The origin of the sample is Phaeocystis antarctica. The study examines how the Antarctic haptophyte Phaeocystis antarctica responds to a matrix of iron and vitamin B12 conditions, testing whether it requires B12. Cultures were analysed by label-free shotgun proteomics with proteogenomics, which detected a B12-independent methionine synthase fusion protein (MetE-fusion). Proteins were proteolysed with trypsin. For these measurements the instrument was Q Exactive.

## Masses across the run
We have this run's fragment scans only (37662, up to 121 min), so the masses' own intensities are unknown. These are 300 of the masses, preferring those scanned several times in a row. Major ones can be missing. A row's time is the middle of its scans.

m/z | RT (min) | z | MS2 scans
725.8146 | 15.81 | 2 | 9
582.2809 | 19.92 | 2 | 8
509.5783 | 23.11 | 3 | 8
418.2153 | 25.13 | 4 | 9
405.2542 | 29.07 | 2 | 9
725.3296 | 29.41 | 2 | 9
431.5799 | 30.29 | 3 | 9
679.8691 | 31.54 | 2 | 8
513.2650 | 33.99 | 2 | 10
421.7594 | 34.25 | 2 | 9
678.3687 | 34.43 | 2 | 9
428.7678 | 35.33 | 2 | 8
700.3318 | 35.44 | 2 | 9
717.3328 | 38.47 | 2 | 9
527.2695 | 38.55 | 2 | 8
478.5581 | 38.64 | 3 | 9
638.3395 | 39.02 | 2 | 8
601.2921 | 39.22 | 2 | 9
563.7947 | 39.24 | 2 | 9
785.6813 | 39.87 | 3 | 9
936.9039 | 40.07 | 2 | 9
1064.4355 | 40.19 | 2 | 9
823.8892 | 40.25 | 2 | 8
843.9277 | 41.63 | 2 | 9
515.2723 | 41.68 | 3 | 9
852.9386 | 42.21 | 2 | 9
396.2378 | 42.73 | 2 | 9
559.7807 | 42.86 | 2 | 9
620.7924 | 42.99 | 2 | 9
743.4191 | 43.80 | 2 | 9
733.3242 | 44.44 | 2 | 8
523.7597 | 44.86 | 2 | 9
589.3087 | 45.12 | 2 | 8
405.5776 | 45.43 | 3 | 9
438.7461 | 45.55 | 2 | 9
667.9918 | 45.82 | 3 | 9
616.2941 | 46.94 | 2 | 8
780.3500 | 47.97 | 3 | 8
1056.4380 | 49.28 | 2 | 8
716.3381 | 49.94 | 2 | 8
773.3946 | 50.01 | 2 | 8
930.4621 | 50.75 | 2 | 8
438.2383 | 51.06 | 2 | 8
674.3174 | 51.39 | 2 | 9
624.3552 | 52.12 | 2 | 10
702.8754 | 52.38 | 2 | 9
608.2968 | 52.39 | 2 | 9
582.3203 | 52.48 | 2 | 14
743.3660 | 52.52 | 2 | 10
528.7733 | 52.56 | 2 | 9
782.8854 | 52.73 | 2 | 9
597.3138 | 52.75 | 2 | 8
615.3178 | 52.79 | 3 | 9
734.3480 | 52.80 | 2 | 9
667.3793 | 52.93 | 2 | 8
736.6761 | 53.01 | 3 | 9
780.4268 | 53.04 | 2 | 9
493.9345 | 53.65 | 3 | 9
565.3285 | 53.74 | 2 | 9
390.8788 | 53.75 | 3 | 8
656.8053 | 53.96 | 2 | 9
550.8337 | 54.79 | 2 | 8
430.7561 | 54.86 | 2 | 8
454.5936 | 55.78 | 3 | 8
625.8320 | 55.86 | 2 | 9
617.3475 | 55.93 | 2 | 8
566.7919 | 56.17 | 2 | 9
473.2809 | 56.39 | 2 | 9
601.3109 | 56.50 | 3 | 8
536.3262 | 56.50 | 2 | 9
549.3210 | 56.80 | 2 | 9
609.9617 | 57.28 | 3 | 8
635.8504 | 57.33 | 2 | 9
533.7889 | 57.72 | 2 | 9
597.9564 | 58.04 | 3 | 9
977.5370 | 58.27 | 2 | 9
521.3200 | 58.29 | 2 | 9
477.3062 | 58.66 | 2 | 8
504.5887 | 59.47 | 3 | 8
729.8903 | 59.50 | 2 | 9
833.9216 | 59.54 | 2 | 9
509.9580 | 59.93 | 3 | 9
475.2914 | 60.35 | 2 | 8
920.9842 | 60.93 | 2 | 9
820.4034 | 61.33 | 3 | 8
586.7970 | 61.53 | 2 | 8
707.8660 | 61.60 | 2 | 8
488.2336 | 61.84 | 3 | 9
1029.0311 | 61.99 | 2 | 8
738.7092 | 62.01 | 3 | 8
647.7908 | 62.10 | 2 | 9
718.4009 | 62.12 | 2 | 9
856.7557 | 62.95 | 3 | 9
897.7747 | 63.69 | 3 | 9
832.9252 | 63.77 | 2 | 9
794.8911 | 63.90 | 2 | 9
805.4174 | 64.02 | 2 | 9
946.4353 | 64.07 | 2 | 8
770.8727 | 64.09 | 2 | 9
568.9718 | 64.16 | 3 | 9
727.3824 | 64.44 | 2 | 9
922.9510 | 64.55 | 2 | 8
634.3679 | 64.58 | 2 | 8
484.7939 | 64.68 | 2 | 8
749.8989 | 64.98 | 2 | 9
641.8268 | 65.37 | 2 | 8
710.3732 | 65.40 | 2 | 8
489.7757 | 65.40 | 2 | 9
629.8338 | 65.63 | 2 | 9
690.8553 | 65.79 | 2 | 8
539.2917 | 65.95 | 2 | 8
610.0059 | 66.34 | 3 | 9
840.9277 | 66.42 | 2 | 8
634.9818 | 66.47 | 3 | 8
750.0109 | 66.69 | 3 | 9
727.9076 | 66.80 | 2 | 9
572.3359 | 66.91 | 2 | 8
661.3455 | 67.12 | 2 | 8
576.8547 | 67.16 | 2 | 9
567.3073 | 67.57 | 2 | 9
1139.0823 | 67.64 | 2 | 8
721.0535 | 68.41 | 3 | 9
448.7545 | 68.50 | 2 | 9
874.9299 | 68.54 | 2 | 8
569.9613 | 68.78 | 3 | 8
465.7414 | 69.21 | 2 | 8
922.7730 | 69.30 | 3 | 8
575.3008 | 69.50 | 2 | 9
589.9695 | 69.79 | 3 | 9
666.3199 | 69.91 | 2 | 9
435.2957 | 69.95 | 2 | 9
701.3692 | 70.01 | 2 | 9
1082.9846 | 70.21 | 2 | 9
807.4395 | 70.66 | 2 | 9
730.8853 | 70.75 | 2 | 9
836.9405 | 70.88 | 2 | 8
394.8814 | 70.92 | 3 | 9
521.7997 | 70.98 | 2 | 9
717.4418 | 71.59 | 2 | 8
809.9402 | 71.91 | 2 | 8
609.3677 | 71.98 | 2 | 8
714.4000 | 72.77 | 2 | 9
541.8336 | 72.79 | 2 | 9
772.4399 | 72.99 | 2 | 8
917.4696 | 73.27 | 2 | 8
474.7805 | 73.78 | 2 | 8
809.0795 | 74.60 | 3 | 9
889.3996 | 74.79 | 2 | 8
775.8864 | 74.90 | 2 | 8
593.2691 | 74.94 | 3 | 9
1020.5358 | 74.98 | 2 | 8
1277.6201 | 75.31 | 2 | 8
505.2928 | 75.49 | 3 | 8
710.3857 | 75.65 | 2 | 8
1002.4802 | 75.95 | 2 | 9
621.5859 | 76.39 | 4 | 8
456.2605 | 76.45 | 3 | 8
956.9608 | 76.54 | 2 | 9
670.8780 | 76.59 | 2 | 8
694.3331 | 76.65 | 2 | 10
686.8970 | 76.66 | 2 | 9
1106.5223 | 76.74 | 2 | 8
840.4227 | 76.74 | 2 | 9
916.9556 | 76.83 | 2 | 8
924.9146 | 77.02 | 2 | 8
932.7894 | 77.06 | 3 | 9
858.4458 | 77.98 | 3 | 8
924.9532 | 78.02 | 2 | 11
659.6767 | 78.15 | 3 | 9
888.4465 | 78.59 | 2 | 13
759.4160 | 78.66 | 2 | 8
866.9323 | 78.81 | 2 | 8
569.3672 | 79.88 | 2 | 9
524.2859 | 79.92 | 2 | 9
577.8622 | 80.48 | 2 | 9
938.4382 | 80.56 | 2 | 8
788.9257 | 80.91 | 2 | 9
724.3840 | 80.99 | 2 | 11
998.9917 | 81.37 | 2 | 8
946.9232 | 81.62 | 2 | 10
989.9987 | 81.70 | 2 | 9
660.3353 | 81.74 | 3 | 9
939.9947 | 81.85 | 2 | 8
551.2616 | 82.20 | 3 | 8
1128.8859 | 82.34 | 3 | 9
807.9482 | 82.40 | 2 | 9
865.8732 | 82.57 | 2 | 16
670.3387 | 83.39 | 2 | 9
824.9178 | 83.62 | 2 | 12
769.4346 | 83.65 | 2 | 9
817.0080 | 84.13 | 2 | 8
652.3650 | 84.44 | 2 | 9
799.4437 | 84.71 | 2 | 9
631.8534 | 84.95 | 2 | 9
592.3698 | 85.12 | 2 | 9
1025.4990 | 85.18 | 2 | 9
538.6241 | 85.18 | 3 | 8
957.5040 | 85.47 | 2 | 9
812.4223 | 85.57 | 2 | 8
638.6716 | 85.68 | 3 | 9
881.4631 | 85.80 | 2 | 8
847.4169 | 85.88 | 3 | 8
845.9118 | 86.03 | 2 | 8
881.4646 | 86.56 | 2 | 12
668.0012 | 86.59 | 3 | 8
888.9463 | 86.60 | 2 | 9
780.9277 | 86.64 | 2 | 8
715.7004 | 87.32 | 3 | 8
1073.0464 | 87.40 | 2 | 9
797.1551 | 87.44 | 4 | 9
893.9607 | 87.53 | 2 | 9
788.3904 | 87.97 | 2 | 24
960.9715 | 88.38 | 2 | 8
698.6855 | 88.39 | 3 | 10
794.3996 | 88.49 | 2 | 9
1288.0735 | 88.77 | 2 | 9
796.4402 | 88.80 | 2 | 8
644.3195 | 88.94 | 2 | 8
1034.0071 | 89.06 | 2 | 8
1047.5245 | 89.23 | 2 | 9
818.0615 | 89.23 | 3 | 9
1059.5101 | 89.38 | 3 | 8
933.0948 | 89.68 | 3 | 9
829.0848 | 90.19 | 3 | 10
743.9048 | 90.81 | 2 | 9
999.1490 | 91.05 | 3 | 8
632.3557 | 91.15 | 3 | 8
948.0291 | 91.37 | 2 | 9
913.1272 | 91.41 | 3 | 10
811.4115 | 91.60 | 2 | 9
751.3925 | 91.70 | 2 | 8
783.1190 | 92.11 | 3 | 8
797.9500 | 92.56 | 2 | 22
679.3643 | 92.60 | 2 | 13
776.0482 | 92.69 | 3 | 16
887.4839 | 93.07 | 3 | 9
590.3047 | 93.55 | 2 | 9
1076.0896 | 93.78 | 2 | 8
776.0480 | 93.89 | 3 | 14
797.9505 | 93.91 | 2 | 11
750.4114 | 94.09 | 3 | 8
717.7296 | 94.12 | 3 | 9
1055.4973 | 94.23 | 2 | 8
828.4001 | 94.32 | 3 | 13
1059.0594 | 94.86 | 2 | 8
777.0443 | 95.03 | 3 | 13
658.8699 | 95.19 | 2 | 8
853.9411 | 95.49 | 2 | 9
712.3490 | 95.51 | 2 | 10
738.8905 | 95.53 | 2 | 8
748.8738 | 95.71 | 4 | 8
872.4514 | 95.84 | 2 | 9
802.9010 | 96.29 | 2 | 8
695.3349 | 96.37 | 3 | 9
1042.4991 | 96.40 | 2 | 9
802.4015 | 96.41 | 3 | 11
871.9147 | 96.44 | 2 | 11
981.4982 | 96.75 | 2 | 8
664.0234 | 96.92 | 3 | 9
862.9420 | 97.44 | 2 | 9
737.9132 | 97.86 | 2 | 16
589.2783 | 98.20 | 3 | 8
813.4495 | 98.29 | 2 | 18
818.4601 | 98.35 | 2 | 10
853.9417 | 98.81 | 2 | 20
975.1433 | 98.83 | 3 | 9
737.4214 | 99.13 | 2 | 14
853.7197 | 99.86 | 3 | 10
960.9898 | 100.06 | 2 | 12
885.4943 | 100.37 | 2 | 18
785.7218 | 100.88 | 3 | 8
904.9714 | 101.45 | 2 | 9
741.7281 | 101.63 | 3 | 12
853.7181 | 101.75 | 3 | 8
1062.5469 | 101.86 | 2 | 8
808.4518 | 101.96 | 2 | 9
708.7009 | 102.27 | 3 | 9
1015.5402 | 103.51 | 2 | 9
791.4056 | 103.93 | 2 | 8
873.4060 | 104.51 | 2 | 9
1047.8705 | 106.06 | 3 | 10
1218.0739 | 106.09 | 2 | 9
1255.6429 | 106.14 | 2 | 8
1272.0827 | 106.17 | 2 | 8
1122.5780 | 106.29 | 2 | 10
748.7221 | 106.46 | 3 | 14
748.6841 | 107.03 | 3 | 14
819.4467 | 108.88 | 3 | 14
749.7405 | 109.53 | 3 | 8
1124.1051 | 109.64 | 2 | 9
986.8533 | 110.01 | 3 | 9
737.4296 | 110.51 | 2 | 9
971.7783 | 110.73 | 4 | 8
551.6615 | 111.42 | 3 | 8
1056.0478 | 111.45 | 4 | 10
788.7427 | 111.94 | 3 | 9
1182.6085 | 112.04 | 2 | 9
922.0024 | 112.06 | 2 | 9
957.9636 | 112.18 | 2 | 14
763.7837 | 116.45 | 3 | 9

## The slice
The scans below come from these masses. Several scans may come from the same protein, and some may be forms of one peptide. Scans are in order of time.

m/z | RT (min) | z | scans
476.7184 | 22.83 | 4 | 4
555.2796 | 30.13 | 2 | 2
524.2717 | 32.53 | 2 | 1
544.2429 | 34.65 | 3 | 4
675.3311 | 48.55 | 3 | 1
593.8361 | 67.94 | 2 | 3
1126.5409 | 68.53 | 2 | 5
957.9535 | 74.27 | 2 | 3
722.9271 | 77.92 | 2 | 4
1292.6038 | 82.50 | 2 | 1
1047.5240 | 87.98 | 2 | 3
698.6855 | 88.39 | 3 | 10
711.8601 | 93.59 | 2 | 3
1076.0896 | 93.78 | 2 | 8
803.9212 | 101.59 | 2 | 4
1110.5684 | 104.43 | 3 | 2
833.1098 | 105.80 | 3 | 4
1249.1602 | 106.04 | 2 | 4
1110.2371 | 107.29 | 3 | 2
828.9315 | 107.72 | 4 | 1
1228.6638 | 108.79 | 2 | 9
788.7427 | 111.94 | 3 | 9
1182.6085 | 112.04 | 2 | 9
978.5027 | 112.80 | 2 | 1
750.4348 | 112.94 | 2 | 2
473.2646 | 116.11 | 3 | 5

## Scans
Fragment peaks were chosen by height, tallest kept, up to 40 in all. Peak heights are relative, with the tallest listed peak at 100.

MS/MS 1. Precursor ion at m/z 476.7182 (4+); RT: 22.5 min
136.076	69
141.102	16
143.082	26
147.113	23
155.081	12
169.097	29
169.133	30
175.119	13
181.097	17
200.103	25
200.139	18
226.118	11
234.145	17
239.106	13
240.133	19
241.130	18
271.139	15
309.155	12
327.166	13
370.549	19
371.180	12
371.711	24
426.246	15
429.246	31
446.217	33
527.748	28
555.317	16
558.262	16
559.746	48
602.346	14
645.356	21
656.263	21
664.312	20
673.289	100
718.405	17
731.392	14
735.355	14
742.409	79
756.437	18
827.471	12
Marked peaks: y1 +K (147.11), y2 +S (234.15), y8²⁺ (559.75), b5 (558.26), b6 +D (673.29), y6-CH4SO (731.39), y8-CH4SO²⁺ (527.75), b2-NH3 (241.13), b6-NH3 (656.26), imm(Y) (136.08)
Candidate: TREGNDLYC[Carbamidomethyl]EM[Oxidation]K[Dimethyl]ESK
Confidence: outside chance, 35%

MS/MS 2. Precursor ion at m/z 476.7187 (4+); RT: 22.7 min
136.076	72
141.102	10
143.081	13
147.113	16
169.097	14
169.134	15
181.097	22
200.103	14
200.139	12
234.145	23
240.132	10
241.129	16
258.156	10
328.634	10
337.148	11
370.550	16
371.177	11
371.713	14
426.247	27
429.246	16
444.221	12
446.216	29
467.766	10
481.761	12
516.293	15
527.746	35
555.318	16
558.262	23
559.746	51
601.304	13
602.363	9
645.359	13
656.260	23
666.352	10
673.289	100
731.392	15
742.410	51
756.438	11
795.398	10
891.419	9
Marked peaks: y1 +K (147.11), y2 +S (234.15), y5 +M[Oxidation]K[Dimethyl]E (666.35), y6 +E (795.40), y8²⁺ +YC[Carbamidomethyl] (559.75), b2 +TR (258.16), b4 +EG (444.22), b5 +N (558.26), b6 +D (673.29), b6²⁺ (337.15), y6-CH4SO (731.39), y7-CH4SO (891.42), y8-CH4SO²⁺ (527.75), b2-NH3 (241.13), b6-NH3 (656.26), b6-NH3²⁺ (328.63), imm(Y) (136.08)
Candidate: TREGNDLYC[Carbamidomethyl]EM[Oxidation]K[Dimethyl]ESK
Confidence: probable, 85%

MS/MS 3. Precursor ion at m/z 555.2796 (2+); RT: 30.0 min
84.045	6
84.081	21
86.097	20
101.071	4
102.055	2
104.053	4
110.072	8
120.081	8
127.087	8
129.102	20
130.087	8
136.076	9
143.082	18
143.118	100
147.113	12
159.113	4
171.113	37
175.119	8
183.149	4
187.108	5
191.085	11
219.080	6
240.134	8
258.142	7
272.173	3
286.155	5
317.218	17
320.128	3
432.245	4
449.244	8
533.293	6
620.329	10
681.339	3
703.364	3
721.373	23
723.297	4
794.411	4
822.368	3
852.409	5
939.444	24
Marked peaks: y1 +K (147.11), y3 +GL (317.22), y4 +D (432.25), y5 +T (533.29), y6 +S (620.33), y7 +T (721.37), y8 +M (852.41), y9 +S (939.44), b2 +AV (171.11), b3 +S (258.14), y1-H2O (129.10), y1-NH3 (130.09), y7-H2O (703.36), b3-H2O (240.13), a2 (143.12), VS-CO internal (159.11), VS internal (187.11), SM-CO internal (191.09), SM internal (219.08), SMT internal (320.13), imm(K-NH3) (84.08), imm(L/I) (86.10), imm(M) (104.05)
Candidate: AVSMTSTDGLK
Confidence: secure, 99%

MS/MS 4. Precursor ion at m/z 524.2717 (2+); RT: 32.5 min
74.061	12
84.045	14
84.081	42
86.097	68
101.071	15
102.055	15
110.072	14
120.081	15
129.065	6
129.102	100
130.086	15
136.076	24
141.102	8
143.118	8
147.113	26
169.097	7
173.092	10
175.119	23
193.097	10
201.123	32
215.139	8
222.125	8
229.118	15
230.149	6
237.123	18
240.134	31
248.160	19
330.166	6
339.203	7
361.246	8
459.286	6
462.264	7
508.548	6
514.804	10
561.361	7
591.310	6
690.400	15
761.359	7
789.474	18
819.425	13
Marked peaks: y1 +R (175.12), y4 +LSS (462.26), y5 +E (591.31), y7 +DL (819.43), b2 +VE (229.12), a2 (201.12), ELS internal (330.17), imm(E-H2O) (84.05), imm(L/I) (86.10), imm(E) (102.06)
Candidate: VEDLELSSR
Confidence: secure, 99%
Likely co-fragmented peptide: EKVESLLTK [z=2] - y1 (147.11), y2 (248.16), y3 (361.25), y5 (561.36), y6 (690.40), y7 (789.47)

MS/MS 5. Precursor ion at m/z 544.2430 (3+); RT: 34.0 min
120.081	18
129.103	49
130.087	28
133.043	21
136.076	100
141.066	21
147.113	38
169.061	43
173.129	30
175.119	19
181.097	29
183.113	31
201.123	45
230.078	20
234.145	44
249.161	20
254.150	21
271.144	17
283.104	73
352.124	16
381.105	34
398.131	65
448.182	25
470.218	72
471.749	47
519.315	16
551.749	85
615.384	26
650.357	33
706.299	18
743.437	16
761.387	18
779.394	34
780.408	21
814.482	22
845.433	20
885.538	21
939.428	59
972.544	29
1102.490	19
Marked peaks: y1 +K (147.11), y2 +S (234.15), y4 +K[Dimethyl]E (519.32), y5 +M (650.36), y6 +E (779.39), y7 +C[Carbamidomethyl] (939.43), y7²⁺ (470.22), y8 +Y (1102.49), y8²⁺ (551.75), y1-H2O (129.10), y1-NH3 (130.09), y6-H2O (761.39), b2-H2O (169.06), b3-H2O (283.10), b4-H2O (398.13), ND internal (230.08), imm(C(cam)) (133.04), imm(Y) (136.08)
Candidate: EGNDLYC[Carbamidomethyl]EMK[Dimethyl]ESK
Confidence: probable, 90%

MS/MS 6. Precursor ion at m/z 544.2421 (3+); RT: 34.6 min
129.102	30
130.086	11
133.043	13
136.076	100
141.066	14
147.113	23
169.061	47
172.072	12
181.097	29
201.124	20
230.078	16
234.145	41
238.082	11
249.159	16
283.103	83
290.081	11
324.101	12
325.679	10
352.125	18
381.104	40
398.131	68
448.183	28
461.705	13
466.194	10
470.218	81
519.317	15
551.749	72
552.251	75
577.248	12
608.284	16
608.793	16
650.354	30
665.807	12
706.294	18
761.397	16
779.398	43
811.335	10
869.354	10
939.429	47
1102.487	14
The same precursor as scan 5. Recurring here: that scan's y2, y4, y5, y6, y7, y7²⁺, y8 and y8²⁺.
Marked peaks: y1 +K (147.11), y2 +S (234.15), y4 +K[Dimethyl]E (519.32), y5 +M (650.35), y5²⁺ (325.68), y6 +E (779.40), y7 +C[Carbamidomethyl] (939.43), y7²⁺ (470.22), y8 +Y (1102.49), y8²⁺ (551.75), y10²⁺ +DL (665.81), y1-H2O (129.10), y1-NH3 (130.09), y7-NH3²⁺ (461.71), b2-H2O (169.06), b3-H2O (283.10), b4-H2O (398.13), GN internal (172.07), ND internal (230.08), C[Carbamidomethyl]E internal (290.08), YC[Carbamidomethyl] internal (324.10), C[Carbamidomethyl]EMK[Dimethyl] internal (577.25), imm(C(cam)) (133.04), imm(Y) (136.08), y8²⁺ iso1 (552.25)
Candidate: EGNDLYC[Carbamidomethyl]EMK[Dimethyl]ESK
Confidence: probable, 85%

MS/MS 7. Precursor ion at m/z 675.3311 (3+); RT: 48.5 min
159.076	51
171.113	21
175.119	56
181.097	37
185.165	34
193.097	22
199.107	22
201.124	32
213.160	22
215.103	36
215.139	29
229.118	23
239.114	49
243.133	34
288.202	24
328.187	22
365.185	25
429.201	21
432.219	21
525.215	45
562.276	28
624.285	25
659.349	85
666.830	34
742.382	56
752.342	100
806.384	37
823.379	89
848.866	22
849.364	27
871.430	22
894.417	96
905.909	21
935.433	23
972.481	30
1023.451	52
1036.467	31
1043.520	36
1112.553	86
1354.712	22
Marked peaks: y1 +R (175.12), y3 +QE (432.22), y6 +GGL (659.35), y7 +M[Oxidation] (806.38), y8 +E (935.43), y9 +T (1036.47), b2 +SA (159.08), y7-CH4SO (742.38), y8-CH4SO (871.43), y9-CH4SO (972.48)
Candidate: SAVGYQPTLATEM[Oxidation]GGLQER
Confidence: probable, 90%

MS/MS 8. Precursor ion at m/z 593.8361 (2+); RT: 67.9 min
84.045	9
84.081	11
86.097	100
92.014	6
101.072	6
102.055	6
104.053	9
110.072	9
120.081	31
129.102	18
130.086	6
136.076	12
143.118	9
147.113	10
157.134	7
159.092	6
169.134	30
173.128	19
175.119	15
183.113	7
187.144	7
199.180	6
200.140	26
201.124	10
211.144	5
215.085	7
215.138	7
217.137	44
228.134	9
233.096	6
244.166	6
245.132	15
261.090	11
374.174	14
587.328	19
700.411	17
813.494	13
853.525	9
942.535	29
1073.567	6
Marked peaks: y1 +R (175.12), y5 (587.33), y6 +I (700.41), y7 +L (813.49), y8 +E (942.54), b2 +IM (245.13), b3 +E (374.17), a2 (217.14), IN-CO internal (200.14), IN internal (228.13), ME-CO internal (233.10), ME internal (261.09), imm(E-H2O) (84.05), imm(L/I) (86.10), imm(E) (102.06), imm(M) (104.05)
Candidate: IMELINNIAR
Confidence: secure, 99%

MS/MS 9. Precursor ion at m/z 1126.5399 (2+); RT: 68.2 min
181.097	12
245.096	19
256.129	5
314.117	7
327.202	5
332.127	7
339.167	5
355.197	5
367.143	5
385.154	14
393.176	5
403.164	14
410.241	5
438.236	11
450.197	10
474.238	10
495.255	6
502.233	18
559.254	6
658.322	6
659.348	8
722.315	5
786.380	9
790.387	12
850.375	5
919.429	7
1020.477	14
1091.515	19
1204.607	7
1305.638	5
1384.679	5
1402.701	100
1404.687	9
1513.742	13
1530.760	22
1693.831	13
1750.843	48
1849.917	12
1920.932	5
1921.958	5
Marked peaks: y6 (659.35), y7 +M (790.39), y8 +E (919.43), y9 +T (1020.48), y10 +A (1091.52), y11 +L (1204.61), y12 +T (1305.64), y13 +P (1402.70), y14 +Q (1530.76), y15 +Y (1693.83), y16 +G (1750.84), y17 +V (1849.92), y18 +A (1920.93), b2 +M[Oxidation]P (245.10), b3 +S (332.13), b4 +A (403.16), b5 +V (502.23), b6 +G (559.25), b7 +Y (722.32), b8 +Q (850.38), y13-H2O (1384.68), y14-NH3 (1513.74), b2-CH4SO (181.10), b3-H2O (314.12), b4-CH4SO (339.17), b4-H2O (385.15), b5-CH4SO (438.24), b6-CH4SO (495.26), b7-CH4SO (658.32), b8-CH4SO (786.38), a5 (474.24), PSA internal (256.13), PSAV internal (355.20)
Candidate: M[Oxidation]PSAVGYQPTLATEMGGLQER
Confidence: secure, 99%

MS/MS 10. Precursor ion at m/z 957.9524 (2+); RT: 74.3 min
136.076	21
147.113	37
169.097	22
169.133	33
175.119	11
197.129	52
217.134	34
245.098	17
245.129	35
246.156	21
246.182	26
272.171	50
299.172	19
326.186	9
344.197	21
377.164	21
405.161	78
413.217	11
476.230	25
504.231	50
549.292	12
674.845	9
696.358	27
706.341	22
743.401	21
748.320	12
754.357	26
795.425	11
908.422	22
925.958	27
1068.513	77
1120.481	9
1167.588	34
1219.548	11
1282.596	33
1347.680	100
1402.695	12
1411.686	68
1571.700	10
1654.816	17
Marked peaks: y1 +K (147.11), y2 +V (246.18), y5 +SSE (549.29), y6 +F (696.36), y7 +V (795.43), y10 +GSE (1068.51), y11 +V (1167.59), y13 +PM[Oxidation] (1411.69), y13²⁺ (706.34), y14 +C[Carbamidomethyl] (1571.70), y16²⁺ +PF (908.42), b2 +VP (197.13), b3 +F (344.20), b4 +C[Carbamidomethyl] (504.23), b6 +PM[Oxidation] (748.32), b10 (1120.48), b11 +V (1219.55), y13-CH4SO (1347.68), b3-H2O (326.19), a2 (169.13), a4 (476.23), precursor-CH4SO²⁺ (925.96), PF-CO internal (217.13), PM[Oxidation] internal (245.10), PF internal (245.13), PFC[Carbamidomethyl] internal (405.16)
Candidate: VPFC[Carbamidomethyl]PM[Oxidation]VGSEVFSSEVK
Confidence: secure, 99%

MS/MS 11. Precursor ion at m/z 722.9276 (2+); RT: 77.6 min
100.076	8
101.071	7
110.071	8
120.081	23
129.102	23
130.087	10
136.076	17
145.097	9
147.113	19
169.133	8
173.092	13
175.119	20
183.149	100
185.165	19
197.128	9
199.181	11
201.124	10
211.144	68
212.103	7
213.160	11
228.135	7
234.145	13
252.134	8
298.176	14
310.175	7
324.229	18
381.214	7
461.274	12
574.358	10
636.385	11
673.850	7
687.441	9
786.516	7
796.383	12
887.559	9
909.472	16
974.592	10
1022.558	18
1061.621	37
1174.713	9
Marked peaks: y1 +K (147.11), y2 +Y (310.18), y3 +A (381.21), y7 (796.38), y8 +I (909.47), y9 +L (1022.56), b2 +IV (213.16), y1-H2O (129.10), y1-NH3 (130.09), a2 (185.17), PLL internal (324.23), imm(Y) (136.08)
Candidate: IVPLLIDSNVAYK
Confidence: secure, 99%
Likely co-fragmented peptide: ATPLSSTVILNLSK [z=2] - b2 (173.09), y2 (234.15), y4 (461.27), y5 (574.36), y6 (687.44), y8 (887.56), y9 (974.59), y10 (1061.62), y11 (1174.71)

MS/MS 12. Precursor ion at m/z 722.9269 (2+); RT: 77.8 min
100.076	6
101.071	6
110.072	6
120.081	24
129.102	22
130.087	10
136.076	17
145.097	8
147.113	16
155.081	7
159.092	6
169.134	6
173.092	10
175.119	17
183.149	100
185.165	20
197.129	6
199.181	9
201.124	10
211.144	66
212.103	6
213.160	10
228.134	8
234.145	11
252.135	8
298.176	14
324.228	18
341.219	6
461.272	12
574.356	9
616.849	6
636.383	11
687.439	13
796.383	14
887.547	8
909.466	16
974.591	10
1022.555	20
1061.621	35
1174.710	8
The same precursor as scan 11 and at about the same time. Shared peaks include that scan's b2, y1, y7, y8 and y9.
Marked peaks: y1 +K (147.11), y7 (796.38), y8 +I (909.47), y9 +L (1022.56), y11²⁺ +PL (616.85), b2 +IV (213.16), y1-H2O (129.10), y1-NH3 (130.09), a2 (185.17), PLL internal (324.23), imm(Y) (136.08)
Candidate: IVPLLIDSNVAYK
Confidence: probable, 90%
Likely co-fragmented peptide: ATPLSSTVILNLSK [z=2] - b2 (173.09), y2 (234.15), y4 (461.27), y5 (574.36), y6 (687.44), y9 (974.59), y10 (1061.62), y11 (1174.71)

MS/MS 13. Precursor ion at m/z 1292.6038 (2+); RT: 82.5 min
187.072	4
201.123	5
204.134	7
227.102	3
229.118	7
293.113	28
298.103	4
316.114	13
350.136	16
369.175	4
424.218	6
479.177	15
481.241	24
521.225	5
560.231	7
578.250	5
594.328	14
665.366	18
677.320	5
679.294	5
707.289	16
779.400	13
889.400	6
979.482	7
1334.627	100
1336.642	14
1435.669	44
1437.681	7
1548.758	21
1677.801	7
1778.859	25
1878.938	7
Marked peaks: y2 +GK (204.13), y4 +GY (424.22), y5 +G (481.24), y6 +L (594.33), y7 +A (665.37), y8 +N (779.40), y10 +AE (979.48), y13 +PEE (1334.63), y14 +T (1435.67), y15 +L (1548.76), y16 +E (1677.80), y17 +T (1778.86), b2 +EV (229.12), b4 +YE (521.23), b5 +G (578.25), b6 +E (707.29), b5-H2O (560.23), b8-H2O (889.40), a2 (201.12), a6 (679.29), EG internal (187.07), PE internal (227.10), YE internal (293.11), EGE-H2O internal (298.10), EGE internal (316.11), YEG internal (350.14), YEGE internal (479.18)
Candidate: EVYEGEVTELTPEEAENALGGYGK
Confidence: secure, 99%

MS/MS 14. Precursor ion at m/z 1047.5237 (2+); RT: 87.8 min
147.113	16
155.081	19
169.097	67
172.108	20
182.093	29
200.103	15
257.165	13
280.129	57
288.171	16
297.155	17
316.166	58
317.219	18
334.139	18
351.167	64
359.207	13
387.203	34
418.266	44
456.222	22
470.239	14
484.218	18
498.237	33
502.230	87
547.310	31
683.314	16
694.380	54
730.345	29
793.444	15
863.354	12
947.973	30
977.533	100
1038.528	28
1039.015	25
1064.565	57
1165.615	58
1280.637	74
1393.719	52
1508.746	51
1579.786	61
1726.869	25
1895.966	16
Marked peaks: y1 +K (147.11), y3 +GI (317.22), y4 +T (418.27), y5 +E (547.31), y6 +F (694.38), y7 +V (793.44), y9 +PS (977.53), y10 +S (1064.57), y11 +T (1165.62), y12 +D (1280.64), y13 +L (1393.72), y14 +D (1508.75), y15 +A (1579.79), y16 +F (1726.87), y18²⁺ +PA (947.97), b2 +QA (200.10), b3 +P (297.16), b2-H2O (182.09), b3-NH3 (280.13), b4-NH3 (351.17), b5-NH3 (498.24), b7-H2O (683.31), a2 (172.11), precursor-H2O²⁺ (1038.53), precursor-NH3²⁺ (1039.02), AP internal (169.10), PAF internal (316.17), FAD internal (334.14), APAF internal (387.20), PAFAD internal (502.23)
Candidate: QAPAFADLDTSPSVFETGIK
Confidence: secure, 99%

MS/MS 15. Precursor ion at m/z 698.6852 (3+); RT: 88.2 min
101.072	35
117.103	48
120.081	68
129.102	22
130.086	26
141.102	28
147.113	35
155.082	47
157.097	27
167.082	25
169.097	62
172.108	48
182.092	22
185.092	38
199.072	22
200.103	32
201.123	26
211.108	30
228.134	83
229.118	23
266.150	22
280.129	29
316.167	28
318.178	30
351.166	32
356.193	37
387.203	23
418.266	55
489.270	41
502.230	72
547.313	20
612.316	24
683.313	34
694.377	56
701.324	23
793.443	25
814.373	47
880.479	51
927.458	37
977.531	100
The same neutral mass as scan 14, in a different charge state and at about the same time. Recurring here: that scan's b2, y1, y4, y5, y6, y7 and y9.
Marked peaks: y1 +K (147.11), y4 +TGI (418.27), y5 +E (547.31), y6 +F (694.38), y7 +V (793.44), y8 +S (880.48), y9 +P (977.53), y9²⁺ (489.27), b2 +QA (200.10), b7 (701.32), y1-H2O (129.10), y1-NH3 (130.09), y4-NH3²⁺ (201.12), b2-H2O (182.09), b3-NH3 (280.13), b4-NH3 (351.17), b7-H2O (683.31), a1 (101.07), a2 (172.11), AP-CO internal (141.10), SP-CO internal (157.10), SP-H2O internal (167.08), AP internal (169.10), SP internal (185.09), DL internal (229.12), PAF internal (316.17), APAF internal (387.20), PAFAD internal (502.23), imm(F) (120.08)
Candidate: QAPAFADLDTSPSVFETGIK
Confidence: probable, 90%
Likely co-fragmented peptide: VQQLLSDFFNGK [z=2] - b2 (228.13), y3 (318.18), b3 (356.19), y5 (612.32), y7 (814.37), y8 (927.46)

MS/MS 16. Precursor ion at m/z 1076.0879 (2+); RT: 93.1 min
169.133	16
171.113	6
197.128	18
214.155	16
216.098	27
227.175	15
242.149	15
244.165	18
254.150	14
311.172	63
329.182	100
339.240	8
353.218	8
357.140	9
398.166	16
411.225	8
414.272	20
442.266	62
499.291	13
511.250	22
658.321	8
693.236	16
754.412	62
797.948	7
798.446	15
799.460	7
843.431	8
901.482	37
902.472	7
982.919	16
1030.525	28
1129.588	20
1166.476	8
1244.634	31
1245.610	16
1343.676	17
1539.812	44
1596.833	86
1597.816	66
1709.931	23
Marked peaks: y2 +PK (244.17), y7 (754.41), y8 +F (901.48), y9 +E (1030.53), y10 +V (1129.59), y11 +D (1244.63), y12 +V (1343.68), y14 +PV (1539.81), y15 +G (1596.83), y16 +I (1709.93), b3 +ISQ (329.18), b4 +I (442.27), y3-H2O (339.24), b3-H2O (311.17), a4 (414.27), PV-CO internal (169.13), IG internal (171.11), PV internal (197.13), QI-CO internal (214.16), SQ internal (216.10), II internal (227.18), QI internal (242.15), GPV internal (254.15), GPVV internal (353.22), PNGE internal (398.17), PVVD internal (411.23), PNGEL internal (511.25)
Candidate: ISQIIGPVVDVEFPNGELPK
Confidence: secure, 98%

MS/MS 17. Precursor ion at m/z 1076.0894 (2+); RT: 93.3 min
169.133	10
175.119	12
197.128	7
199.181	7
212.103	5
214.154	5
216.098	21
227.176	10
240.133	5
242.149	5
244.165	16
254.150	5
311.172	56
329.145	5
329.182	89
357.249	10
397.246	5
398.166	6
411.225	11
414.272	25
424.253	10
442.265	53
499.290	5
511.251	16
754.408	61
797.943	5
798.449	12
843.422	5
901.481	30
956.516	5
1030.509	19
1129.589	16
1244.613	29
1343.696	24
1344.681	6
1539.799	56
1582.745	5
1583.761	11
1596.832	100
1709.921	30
The same precursor as scan 16 and at about the same time. The peaks in common include that scan's y2, y7, y8, y10, y11, y14, y15 and y16.
Marked peaks: y2 +PK (244.17), y3 +L (357.25), y7 (754.41), y8 +F (901.48), y10 +VE (1129.59), y11 +D (1244.61), y14 +PVV (1539.80), y15 +G (1596.83), y16 +I (1709.92), b3 +ISQ (329.18), b4 +I (442.27), b3-H2O (311.17), b4-H2O (424.25), a4 (414.27), PV-CO internal (169.13), PV internal (197.13), II-CO internal (199.18), PN internal (212.10), QI-CO internal (214.15), SQ internal (216.10), II internal (227.18), QI internal (242.15), GPV internal (254.15), PNGE internal (398.17), PVVD internal (411.23), PNGEL internal (511.25)
Candidate: ISQIIGPVVDVEFPNGELPK
Confidence: secure, 98%

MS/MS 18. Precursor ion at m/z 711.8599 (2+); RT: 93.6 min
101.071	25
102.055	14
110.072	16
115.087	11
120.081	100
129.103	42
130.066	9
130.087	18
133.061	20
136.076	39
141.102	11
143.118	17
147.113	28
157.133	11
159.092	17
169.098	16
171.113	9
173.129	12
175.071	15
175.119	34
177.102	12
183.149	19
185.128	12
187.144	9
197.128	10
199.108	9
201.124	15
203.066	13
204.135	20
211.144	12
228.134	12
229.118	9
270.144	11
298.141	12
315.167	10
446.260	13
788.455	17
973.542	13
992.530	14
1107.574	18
Marked peaks: y1 +K (147.11), y2 +G (204.14), y4 +LE (446.26), y7 +TQL (788.46), y9 +GF (992.53), y10 +D (1107.57), b2 +DS (203.07), y1-H2O (129.10), y1-NH3 (130.09), y3-H2O (315.17), b3-H2O (298.14), a2 (175.07), imm(Q) (101.07), imm(E) (102.06), imm(F) (120.08)
Candidate: DSIDGFTQLLEGK
Confidence: secure, 99%

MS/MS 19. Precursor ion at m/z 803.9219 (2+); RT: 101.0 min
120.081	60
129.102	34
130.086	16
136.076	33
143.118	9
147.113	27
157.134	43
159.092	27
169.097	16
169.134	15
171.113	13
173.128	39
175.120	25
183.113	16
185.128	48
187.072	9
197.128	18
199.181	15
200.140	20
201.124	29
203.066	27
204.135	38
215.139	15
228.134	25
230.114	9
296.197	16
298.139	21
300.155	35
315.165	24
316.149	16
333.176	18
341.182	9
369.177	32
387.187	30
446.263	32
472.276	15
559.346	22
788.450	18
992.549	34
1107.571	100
Compared with scan 18, the neutral mass is about 184.12 Da heavier. Shared peaks include scan 18's y1, y2, y4, y7, y9 and y10. Moved by the same mass: that scan's b2 to 387.19 (b4 here).
Marked peaks: y1 +K (147.11), y2 +G (204.14), y3 +E (333.18), y4 +L (446.26), y5 +L (559.35), y7 +TQ (788.45), y9 +GF (992.55), y10 +D (1107.57), b2 +LA (185.13), b3 +D (300.16), b4 +S (387.19), y1-H2O (129.10), y1-NH3 (130.09), y3-H2O (315.17), y3-NH3 (316.15), b4-H2O (369.18), a2 (157.13), SI-CO internal (173.13), SI-H2O internal (183.11), AD internal (187.07), SI internal (201.12), DS internal (203.07), TQ internal (230.11), imm(F) (120.08)
Candidate: LADSIDGFTQLLEGK
Confidence: secure, 99%

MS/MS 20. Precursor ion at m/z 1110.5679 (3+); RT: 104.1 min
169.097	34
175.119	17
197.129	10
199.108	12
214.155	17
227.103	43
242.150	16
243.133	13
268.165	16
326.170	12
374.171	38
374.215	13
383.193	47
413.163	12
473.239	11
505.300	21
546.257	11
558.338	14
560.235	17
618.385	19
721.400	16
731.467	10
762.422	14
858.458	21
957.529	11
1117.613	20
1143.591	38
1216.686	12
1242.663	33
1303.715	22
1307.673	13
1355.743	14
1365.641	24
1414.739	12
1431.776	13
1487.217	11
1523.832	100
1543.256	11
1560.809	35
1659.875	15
Marked peaks: y1 +R (175.12), y3 +AQ (374.22), y5 +AI (558.34), y6 +Y (721.40), y7 +H (858.46), y8 +V (957.53), y10 +GE (1143.59), y11 +V (1242.66), y12 +I (1355.74), y14 +PA (1523.83), y14²⁺ (762.42), y24²⁺ (1307.67), PAV internal (268.17), DPL internal (326.17), PAVD internal (383.19)
Candidate: GIYPAVDPLDSTSTM[Oxidation]LQ[Deamidated]PAIVGEVHYAIAQR
Confidence: uncertain, 45%
Competing matches: GIYPAVDPLDSTSTM[Oxidation]LQPAIVGEVHYAIAQR via the M+1 peak [outside chance, 30%]
Either deamidation, or the instrument picked a heavier isotope.

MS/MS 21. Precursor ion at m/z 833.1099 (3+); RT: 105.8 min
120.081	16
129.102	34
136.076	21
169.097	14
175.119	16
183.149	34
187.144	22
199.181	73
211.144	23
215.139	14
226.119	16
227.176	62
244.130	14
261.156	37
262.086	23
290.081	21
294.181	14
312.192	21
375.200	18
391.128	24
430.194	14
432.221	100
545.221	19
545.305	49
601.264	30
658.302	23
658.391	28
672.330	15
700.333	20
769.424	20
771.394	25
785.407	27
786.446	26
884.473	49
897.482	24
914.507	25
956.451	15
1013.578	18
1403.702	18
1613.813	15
Marked peaks: y2 +NK (261.16), y3 +N (375.20), y4 +G (432.22), y5 +L (545.31), y6 +L (658.39), y7 +Q (786.45), y8 +Q (914.51), y9 +V (1013.58), y12 +TC[Carbamidomethyl]E (1403.70), y14 +PI (1613.81), b2 +LI (227.18), b8 (785.41), b9 +V (884.47), y1-H2O (129.10), y2-NH3 (244.13), y7-NH3 (769.42), y8-NH3 (897.48), a2 (199.18), PI-CO internal (183.15), IT-CO internal (187.14), PI internal (211.14), IT internal (215.14), TC[Carbamidomethyl] internal (262.09), C[Carbamidomethyl]E internal (290.08), PIT-H2O internal (294.18), PIT internal (312.19), TC[Carbamidomethyl]E internal (391.13), PITC[Carbamidomethyl]E internal (601.26), PITC[Carbamidomethyl]EV internal (700.33)
Candidate: LIIGSGDEVPITC[Carbamidomethyl]EVQQLLGNNK
Confidence: secure, 99%

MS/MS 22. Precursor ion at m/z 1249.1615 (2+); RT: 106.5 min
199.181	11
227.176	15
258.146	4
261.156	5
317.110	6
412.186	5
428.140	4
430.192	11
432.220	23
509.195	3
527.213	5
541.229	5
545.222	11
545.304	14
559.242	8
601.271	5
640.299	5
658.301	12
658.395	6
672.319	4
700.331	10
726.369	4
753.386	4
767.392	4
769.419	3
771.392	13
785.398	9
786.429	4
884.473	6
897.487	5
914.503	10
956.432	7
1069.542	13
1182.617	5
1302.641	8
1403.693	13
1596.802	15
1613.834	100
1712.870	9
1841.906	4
Same neutral mass as scan 21, at another charge. Shared peaks include scan 21's b9, y2, y4, y5, y6, y8, y12 and y14.
Marked peaks: y2 +NK (261.16), y4 +GN (432.22), y5 +L (545.30), y6 +L (658.40), y8 +QQ (914.50), y11 +C[Carbamidomethyl]EV (1302.64), y12 +T (1403.69), y14 +PI (1613.83), b2 +LI (227.18), b8 (785.40), b9 +V (884.47), y7-NH3 (769.42), y8-NH3 (897.49), y14-NH3 (1596.80), b8-H2O (767.39), a2 (199.18), IGS internal (258.15), GSGD internal (317.11), PITC[Carbamidomethyl]EV internal (700.33)
Candidate: LIIGSGDEVPITC[Carbamidomethyl]EVQQLLGNNK
Confidence: secure, 99%

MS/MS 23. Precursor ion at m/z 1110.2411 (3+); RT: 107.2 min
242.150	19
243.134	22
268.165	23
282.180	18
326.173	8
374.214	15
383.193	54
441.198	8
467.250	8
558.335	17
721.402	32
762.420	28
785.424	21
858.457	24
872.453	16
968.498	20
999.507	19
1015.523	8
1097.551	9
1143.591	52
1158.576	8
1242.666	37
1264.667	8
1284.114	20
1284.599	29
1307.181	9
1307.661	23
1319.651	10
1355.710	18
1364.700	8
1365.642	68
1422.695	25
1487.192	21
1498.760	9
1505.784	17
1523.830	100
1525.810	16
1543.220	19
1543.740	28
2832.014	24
Marked peaks: y3 +AQR (374.21), y5 +AI (558.34), y6 +Y (721.40), y7 +H (858.46), y10 +GEV (1143.59), y11 +V (1242.67), y14 +PAI (1523.83), y14²⁺ (762.42), y24²⁺ (1307.18), y25²⁺ +D (1364.70), PAV internal (268.17), PAI internal (282.18), DPL internal (326.17), PAVD internal (383.19), DPLD internal (441.20)
Candidate: GIYPAVDPLDSTSTM[Oxidation]LQPAIVGEVHYAIAQR
Confidence: probable, 90%

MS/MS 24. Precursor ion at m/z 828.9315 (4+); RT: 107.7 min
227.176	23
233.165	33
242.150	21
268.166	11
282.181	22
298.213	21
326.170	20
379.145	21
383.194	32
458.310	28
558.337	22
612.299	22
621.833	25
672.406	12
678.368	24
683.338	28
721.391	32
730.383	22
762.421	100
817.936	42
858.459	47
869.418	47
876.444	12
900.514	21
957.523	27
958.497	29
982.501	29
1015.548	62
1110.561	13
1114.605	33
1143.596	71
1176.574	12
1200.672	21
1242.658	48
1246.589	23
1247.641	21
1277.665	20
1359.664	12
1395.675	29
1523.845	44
Against scan 23, the neutral mass is about 16.00 Da lighter. Shared peaks include scan 23's y5, y6, y7, y10, y11, y14 and y14²⁺.
Marked peaks: y5 (558.34), y6 +Y (721.39), y7 +H (858.46), y8 +V (957.52), y10 +GE (1143.60), y11 +V (1242.66), y11²⁺ (621.83), y12²⁺ +I (678.37), y14 +PA (1523.85), y14²⁺ (762.42), y15-NH3²⁺ (817.94), b11-H2O (1110.56), LQ internal (242.15), PAV internal (268.17), PAI internal (282.18), DPL internal (326.17), PAVD internal (383.19)
Candidate: GIYPAVDPLDSTSTMLQPAIVGEVHYAIAQR
Confidence: probable, 90%

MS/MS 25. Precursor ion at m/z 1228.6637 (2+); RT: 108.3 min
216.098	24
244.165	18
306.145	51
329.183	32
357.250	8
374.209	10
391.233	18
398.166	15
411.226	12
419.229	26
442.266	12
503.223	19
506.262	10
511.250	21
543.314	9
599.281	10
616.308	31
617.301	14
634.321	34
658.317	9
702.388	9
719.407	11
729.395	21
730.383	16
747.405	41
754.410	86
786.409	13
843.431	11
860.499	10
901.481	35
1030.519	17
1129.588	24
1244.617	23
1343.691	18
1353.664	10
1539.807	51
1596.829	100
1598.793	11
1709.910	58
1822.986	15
Relative to scan 17, the neutral mass is about 305.15 Da heavier. The peaks in common include that scan's y3, y7, y8, y10, y11, y14, y15 and y16. Shifted by that mass: scan 17's b3 to 634.32 (b6 here), b4 to 747.41 (b7 here).
Marked peaks: y2 +PK (244.17), y3 +L (357.25), y5 +GE (543.31), y7 +PN (754.41), y8 +F (901.48), y9 +E (1030.52), y10 +V (1129.59), y11 +D (1244.62), y12 +V (1343.69), y14 +PV (1539.81), y15 +G (1596.83), y16 +I (1709.91), y17 +I (1822.99), b3 +TGF (306.15), b4 +I (419.23), b5 +S (506.26), b6 +Q (634.32), b7 +I (747.41), b6-H2O (616.31), b7-H2O (729.40), b7-NH3 (730.38), a4 (391.23), a7 (719.41), SQ internal (216.10), ISQ internal (329.18), PNGE internal (398.17), PVVD internal (411.23), ISQI internal (442.27), PNGEL internal (511.25)
Candidate: TGFISQIIGPVVDVEFPNGELPK
Confidence: secure, 99%

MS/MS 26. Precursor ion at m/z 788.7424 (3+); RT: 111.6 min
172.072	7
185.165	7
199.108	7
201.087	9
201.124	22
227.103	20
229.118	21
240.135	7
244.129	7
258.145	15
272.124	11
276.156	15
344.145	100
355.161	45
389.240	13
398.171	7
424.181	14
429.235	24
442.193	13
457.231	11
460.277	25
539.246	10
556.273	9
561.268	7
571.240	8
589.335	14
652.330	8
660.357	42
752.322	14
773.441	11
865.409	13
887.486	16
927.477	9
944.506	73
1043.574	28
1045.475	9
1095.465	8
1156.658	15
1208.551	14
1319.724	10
Marked peaks: y2 +EK (276.16), y3 +I (389.24), y4 +A (460.28), y6 +AE (660.36), y7 +L (773.44), y8 +N (887.49), y9 +G (944.51), y10 +V (1043.57), y11 +L (1156.66), y12 +Y (1319.72), b2 +LD (229.12), b3 +D (344.15), b4 +I (457.23), b9 (1045.48), b10 +Y (1208.55), y2-H2O (258.15), y9-NH3 (927.48), a2 (201.12), a4 (429.24), GN internal (172.07), PE-CO internal (199.11), AE internal (201.09), PE internal (227.10), AEA internal (272.12), PEQ internal (355.16), SFY internal (398.17), PEQS internal (442.19), PEQSFY internal (752.32)
Candidate: LDDIPEQSFYLVGNLAEAIEK
Confidence: secure, 99%

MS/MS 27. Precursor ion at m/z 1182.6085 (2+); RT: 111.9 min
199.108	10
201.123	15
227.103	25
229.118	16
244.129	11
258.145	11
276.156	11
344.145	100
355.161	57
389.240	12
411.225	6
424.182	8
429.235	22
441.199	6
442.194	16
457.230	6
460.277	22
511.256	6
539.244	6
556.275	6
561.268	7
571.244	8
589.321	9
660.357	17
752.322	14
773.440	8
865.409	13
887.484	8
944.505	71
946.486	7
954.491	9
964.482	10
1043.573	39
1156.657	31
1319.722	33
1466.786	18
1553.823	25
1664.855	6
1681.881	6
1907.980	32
Same neutral mass as scan 26, at another charge and at about the same time. The peaks in common include scan 26's y4, y6, y7, y8, y9, y10, y11 and y12.
Marked peaks: y2 +EK (276.16), y3 +I (389.24), y4 +A (460.28), y5 +E (589.32), y6 +A (660.36), y7 +L (773.44), y8 +N (887.48), y9 +G (944.51), y10 +V (1043.57), y11 +L (1156.66), y12 +Y (1319.72), y13 +F (1466.79), y14 +S (1553.82), y15 +Q (1681.88), y17 +PE (1907.98), y17²⁺ (954.49), b2 +LD (229.12), b3 +D (344.15), b4 +I (457.23), y2-H2O (258.15), y15-NH3 (1664.86), a2 (201.12), a4 (429.24), PE-CO internal (199.11), PE internal (227.10), PEQ internal (355.16), DDIP internal (441.20), PEQS internal (442.19), SFYL internal (511.26), PEQSFY internal (752.32)
Candidate: LDDIPEQSFYLVGNLAEAIEK
Confidence: secure, 99%

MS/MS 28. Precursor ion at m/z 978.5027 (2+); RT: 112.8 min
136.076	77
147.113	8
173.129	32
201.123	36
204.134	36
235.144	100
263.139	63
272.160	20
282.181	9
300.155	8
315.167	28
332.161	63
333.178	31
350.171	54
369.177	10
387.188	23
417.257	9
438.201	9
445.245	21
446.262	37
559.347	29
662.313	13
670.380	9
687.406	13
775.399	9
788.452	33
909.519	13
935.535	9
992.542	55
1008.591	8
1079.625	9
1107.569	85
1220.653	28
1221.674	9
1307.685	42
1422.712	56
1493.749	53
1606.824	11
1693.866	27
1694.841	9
Compared with scan 19, this peptide measures about 349.16 Da heavier. Recurring here: scan 19's y1, y2, y3, y4, y5, y7, y9 and y10.
Marked peaks: y1 +K (147.11), y2 +G (204.13), y3 +E (333.18), y4 +L (446.26), y5 +L (559.35), y6 +Q (687.41), y7 +T (788.45), y9 +GF (992.54), y10 +D (1107.57), y11 +I (1220.65), y12 +S (1307.69), y13 +D (1422.71), y14 +A (1493.75), y15 +L (1606.82), y16 +S (1693.87), b2 +YV (263.14), b3 +S (350.17), y3-H2O (315.17), y6-NH3 (670.38), b3-H2O (332.16), b4-H2O (445.25), a2 (235.14), SL-CO internal (173.13), SL internal (201.12), SLA internal (272.16), LAD internal (300.16), SLAD internal (387.19), imm(Y) (136.08)
Candidate: YVSLADSIDGFTQLLEGK
Confidence: secure, 99%

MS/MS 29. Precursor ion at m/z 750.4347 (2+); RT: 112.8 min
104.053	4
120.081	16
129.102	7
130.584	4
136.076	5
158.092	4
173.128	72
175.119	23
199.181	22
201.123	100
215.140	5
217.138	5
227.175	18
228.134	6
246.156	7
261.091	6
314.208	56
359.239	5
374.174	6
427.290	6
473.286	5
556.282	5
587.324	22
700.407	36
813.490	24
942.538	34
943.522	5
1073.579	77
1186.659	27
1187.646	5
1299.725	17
Relative to scan 8, this peptide measures about 313.20 Da heavier. Shared peaks include scan 8's y1, y5, y6, y7 and y8.
Marked peaks: y1 +R (175.12), y2 +A (246.16), y3 +I (359.24), y4 +N (473.29), y5 +N (587.32), y6 +I (700.41), y7 +L (813.49), y8 +E (942.54), y9 +M (1073.58), y10 +I (1186.66), b2 +TV (201.12), b3 +L (314.21), b4 +I (427.29), y1-NH3 (158.09), a2 (173.13), LI-CO internal (199.18), LI internal (227.18), IN internal (228.13), ME internal (261.09), IME internal (374.17), imm(M) (104.05)
Candidate: TVLIMELINNIAR
Confidence: secure, 99%

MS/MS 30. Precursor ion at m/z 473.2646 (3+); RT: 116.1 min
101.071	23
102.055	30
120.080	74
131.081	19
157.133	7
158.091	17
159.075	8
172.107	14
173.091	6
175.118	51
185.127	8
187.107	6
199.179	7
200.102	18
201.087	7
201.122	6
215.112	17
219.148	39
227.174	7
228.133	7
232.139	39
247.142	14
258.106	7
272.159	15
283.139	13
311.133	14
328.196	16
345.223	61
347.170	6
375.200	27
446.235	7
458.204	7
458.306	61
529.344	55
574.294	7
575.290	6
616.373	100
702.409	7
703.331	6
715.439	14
Marked peaks: y1 +R (175.12), y2 +G (232.14), y3 +L (345.22), y4 +L (458.31), y5 +A (529.34), y6 +S (616.37), y7 +V (715.44), b2 +FV (247.14), b3 +Q (375.20), b4 +A (446.24), b6 +GA (574.29), b7 +E (703.33), y1-NH3 (158.09), y2-NH3 (215.11), y3-NH3 (328.20), a2 (219.15), SA-CO internal (131.08), AL-CO internal (157.13), SA internal (159.08), QA-CO internal (172.11), AE-CO internal (173.09), AL internal (185.13), VS internal (187.11), LL-CO internal (199.18), QA internal (200.10), AE internal (201.09), LL internal (227.17), VQ internal (228.13), GAE internal (258.11), SAL internal (272.16), imm(Q) (101.07), imm(E) (102.06), imm(F) (120.08)
Candidate: FVQAGAEVSALLGR
Confidence: secure, 99%

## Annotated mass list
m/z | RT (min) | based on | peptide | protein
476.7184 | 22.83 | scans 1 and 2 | TREGNDLYC[Carbamidomethyl]EM[Oxidation]K[Dimethyl]ESK | atpB
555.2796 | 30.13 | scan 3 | AVSMTSTDGLK | atpB
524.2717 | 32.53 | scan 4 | VEDLELSSR | histidine kinase (A0A7S0I051)
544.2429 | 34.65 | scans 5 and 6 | EGNDLYC[Carbamidomethyl]EMK[Dimethyl]ESK | atpB
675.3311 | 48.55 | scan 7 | SAVGYQPTLATEM[Oxidation]GGLQER | atpB
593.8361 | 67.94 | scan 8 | IMELINNIAR | atpB
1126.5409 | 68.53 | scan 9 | M[Oxidation]PSAVGYQPTLATEMGGLQER | atpB
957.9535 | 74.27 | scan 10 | VPFC[Carbamidomethyl]PM[Oxidation]VGSEVFSSEVK | Vesicle-fusing ATPase (A0A7S0EUH4)
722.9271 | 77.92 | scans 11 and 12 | IVPLLIDSNVAYK | histidine kinase (A0A7S0I051)
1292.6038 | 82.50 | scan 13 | EVYEGEVTELTPEEAENALGGYGK | Vesicle-fusing ATPase (A0A7S0EUH4)
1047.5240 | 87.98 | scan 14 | QAPAFADLDTSPSVFETGIK | atpB
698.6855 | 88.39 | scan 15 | QAPAFADLDTSPSVFETGIK | atpB
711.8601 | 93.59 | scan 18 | DSIDGFTQLLEGK | atpB
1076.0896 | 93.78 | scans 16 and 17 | ISQIIGPVVDVEFPNGELPK | atpB
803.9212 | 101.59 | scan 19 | LADSIDGFTQLLEGK | atpB
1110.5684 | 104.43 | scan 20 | GIYPAVDPLDSTSTM[Oxidation]LQ[Deamidated]PAIVGEVHYAIAQR (only a guess) | atpB, if the peptide is right
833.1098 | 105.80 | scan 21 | LIIGSGDEVPITC[Carbamidomethyl]EVQQLLGNNK | atpB
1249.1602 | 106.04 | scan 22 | LIIGSGDEVPITC[Carbamidomethyl]EVQQLLGNNK | atpB
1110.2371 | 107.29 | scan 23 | GIYPAVDPLDSTSTM[Oxidation]LQPAIVGEVHYAIAQR | atpB
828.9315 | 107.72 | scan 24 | GIYPAVDPLDSTSTMLQPAIVGEVHYAIAQR | atpB
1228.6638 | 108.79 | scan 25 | TGFISQIIGPVVDVEFPNGELPK | atpB
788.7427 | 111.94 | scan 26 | LDDIPEQSFYLVGNLAEAIEK | atpB
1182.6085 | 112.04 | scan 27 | LDDIPEQSFYLVGNLAEAIEK | atpB
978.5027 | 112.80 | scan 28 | YVSLADSIDGFTQLLEGK | atpB
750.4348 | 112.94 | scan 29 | TVLIMELINNIAR | atpB
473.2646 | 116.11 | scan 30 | FVQAGAEVSALLGR | atpB

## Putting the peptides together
- Scans 2, 3, 5, 6, 7, 8, 9, 14, 15, 16, 17, 18, 19, 21, 22, 23, 24, 25, 26, 27, 28, 29 and 30: 17 peptides of ATP synthase subunit beta (atpB, G9FI98). These scans cover residues 8-30, 35-57, 60-70, 119-138, 163-175, 190-204, 262-296, 344-374 and 432-470 of its 475 residues. Scans 1 and 20 may belong here too.
- Scans 4, 11 and 12: 2 peptides of histidine kinase (PANT1444_LOCUS18853, A0A7S0I051). These scans cover residues 237-249 and 642-650 of its 802 residues.
- Scans 10 and 13: 2 peptides of Vesicle-fusing ATPase (PANT1444_LOCUS12954, A0A7S0EUH4). These scans cover residues 560-576 and 598-621 of its 772 residues.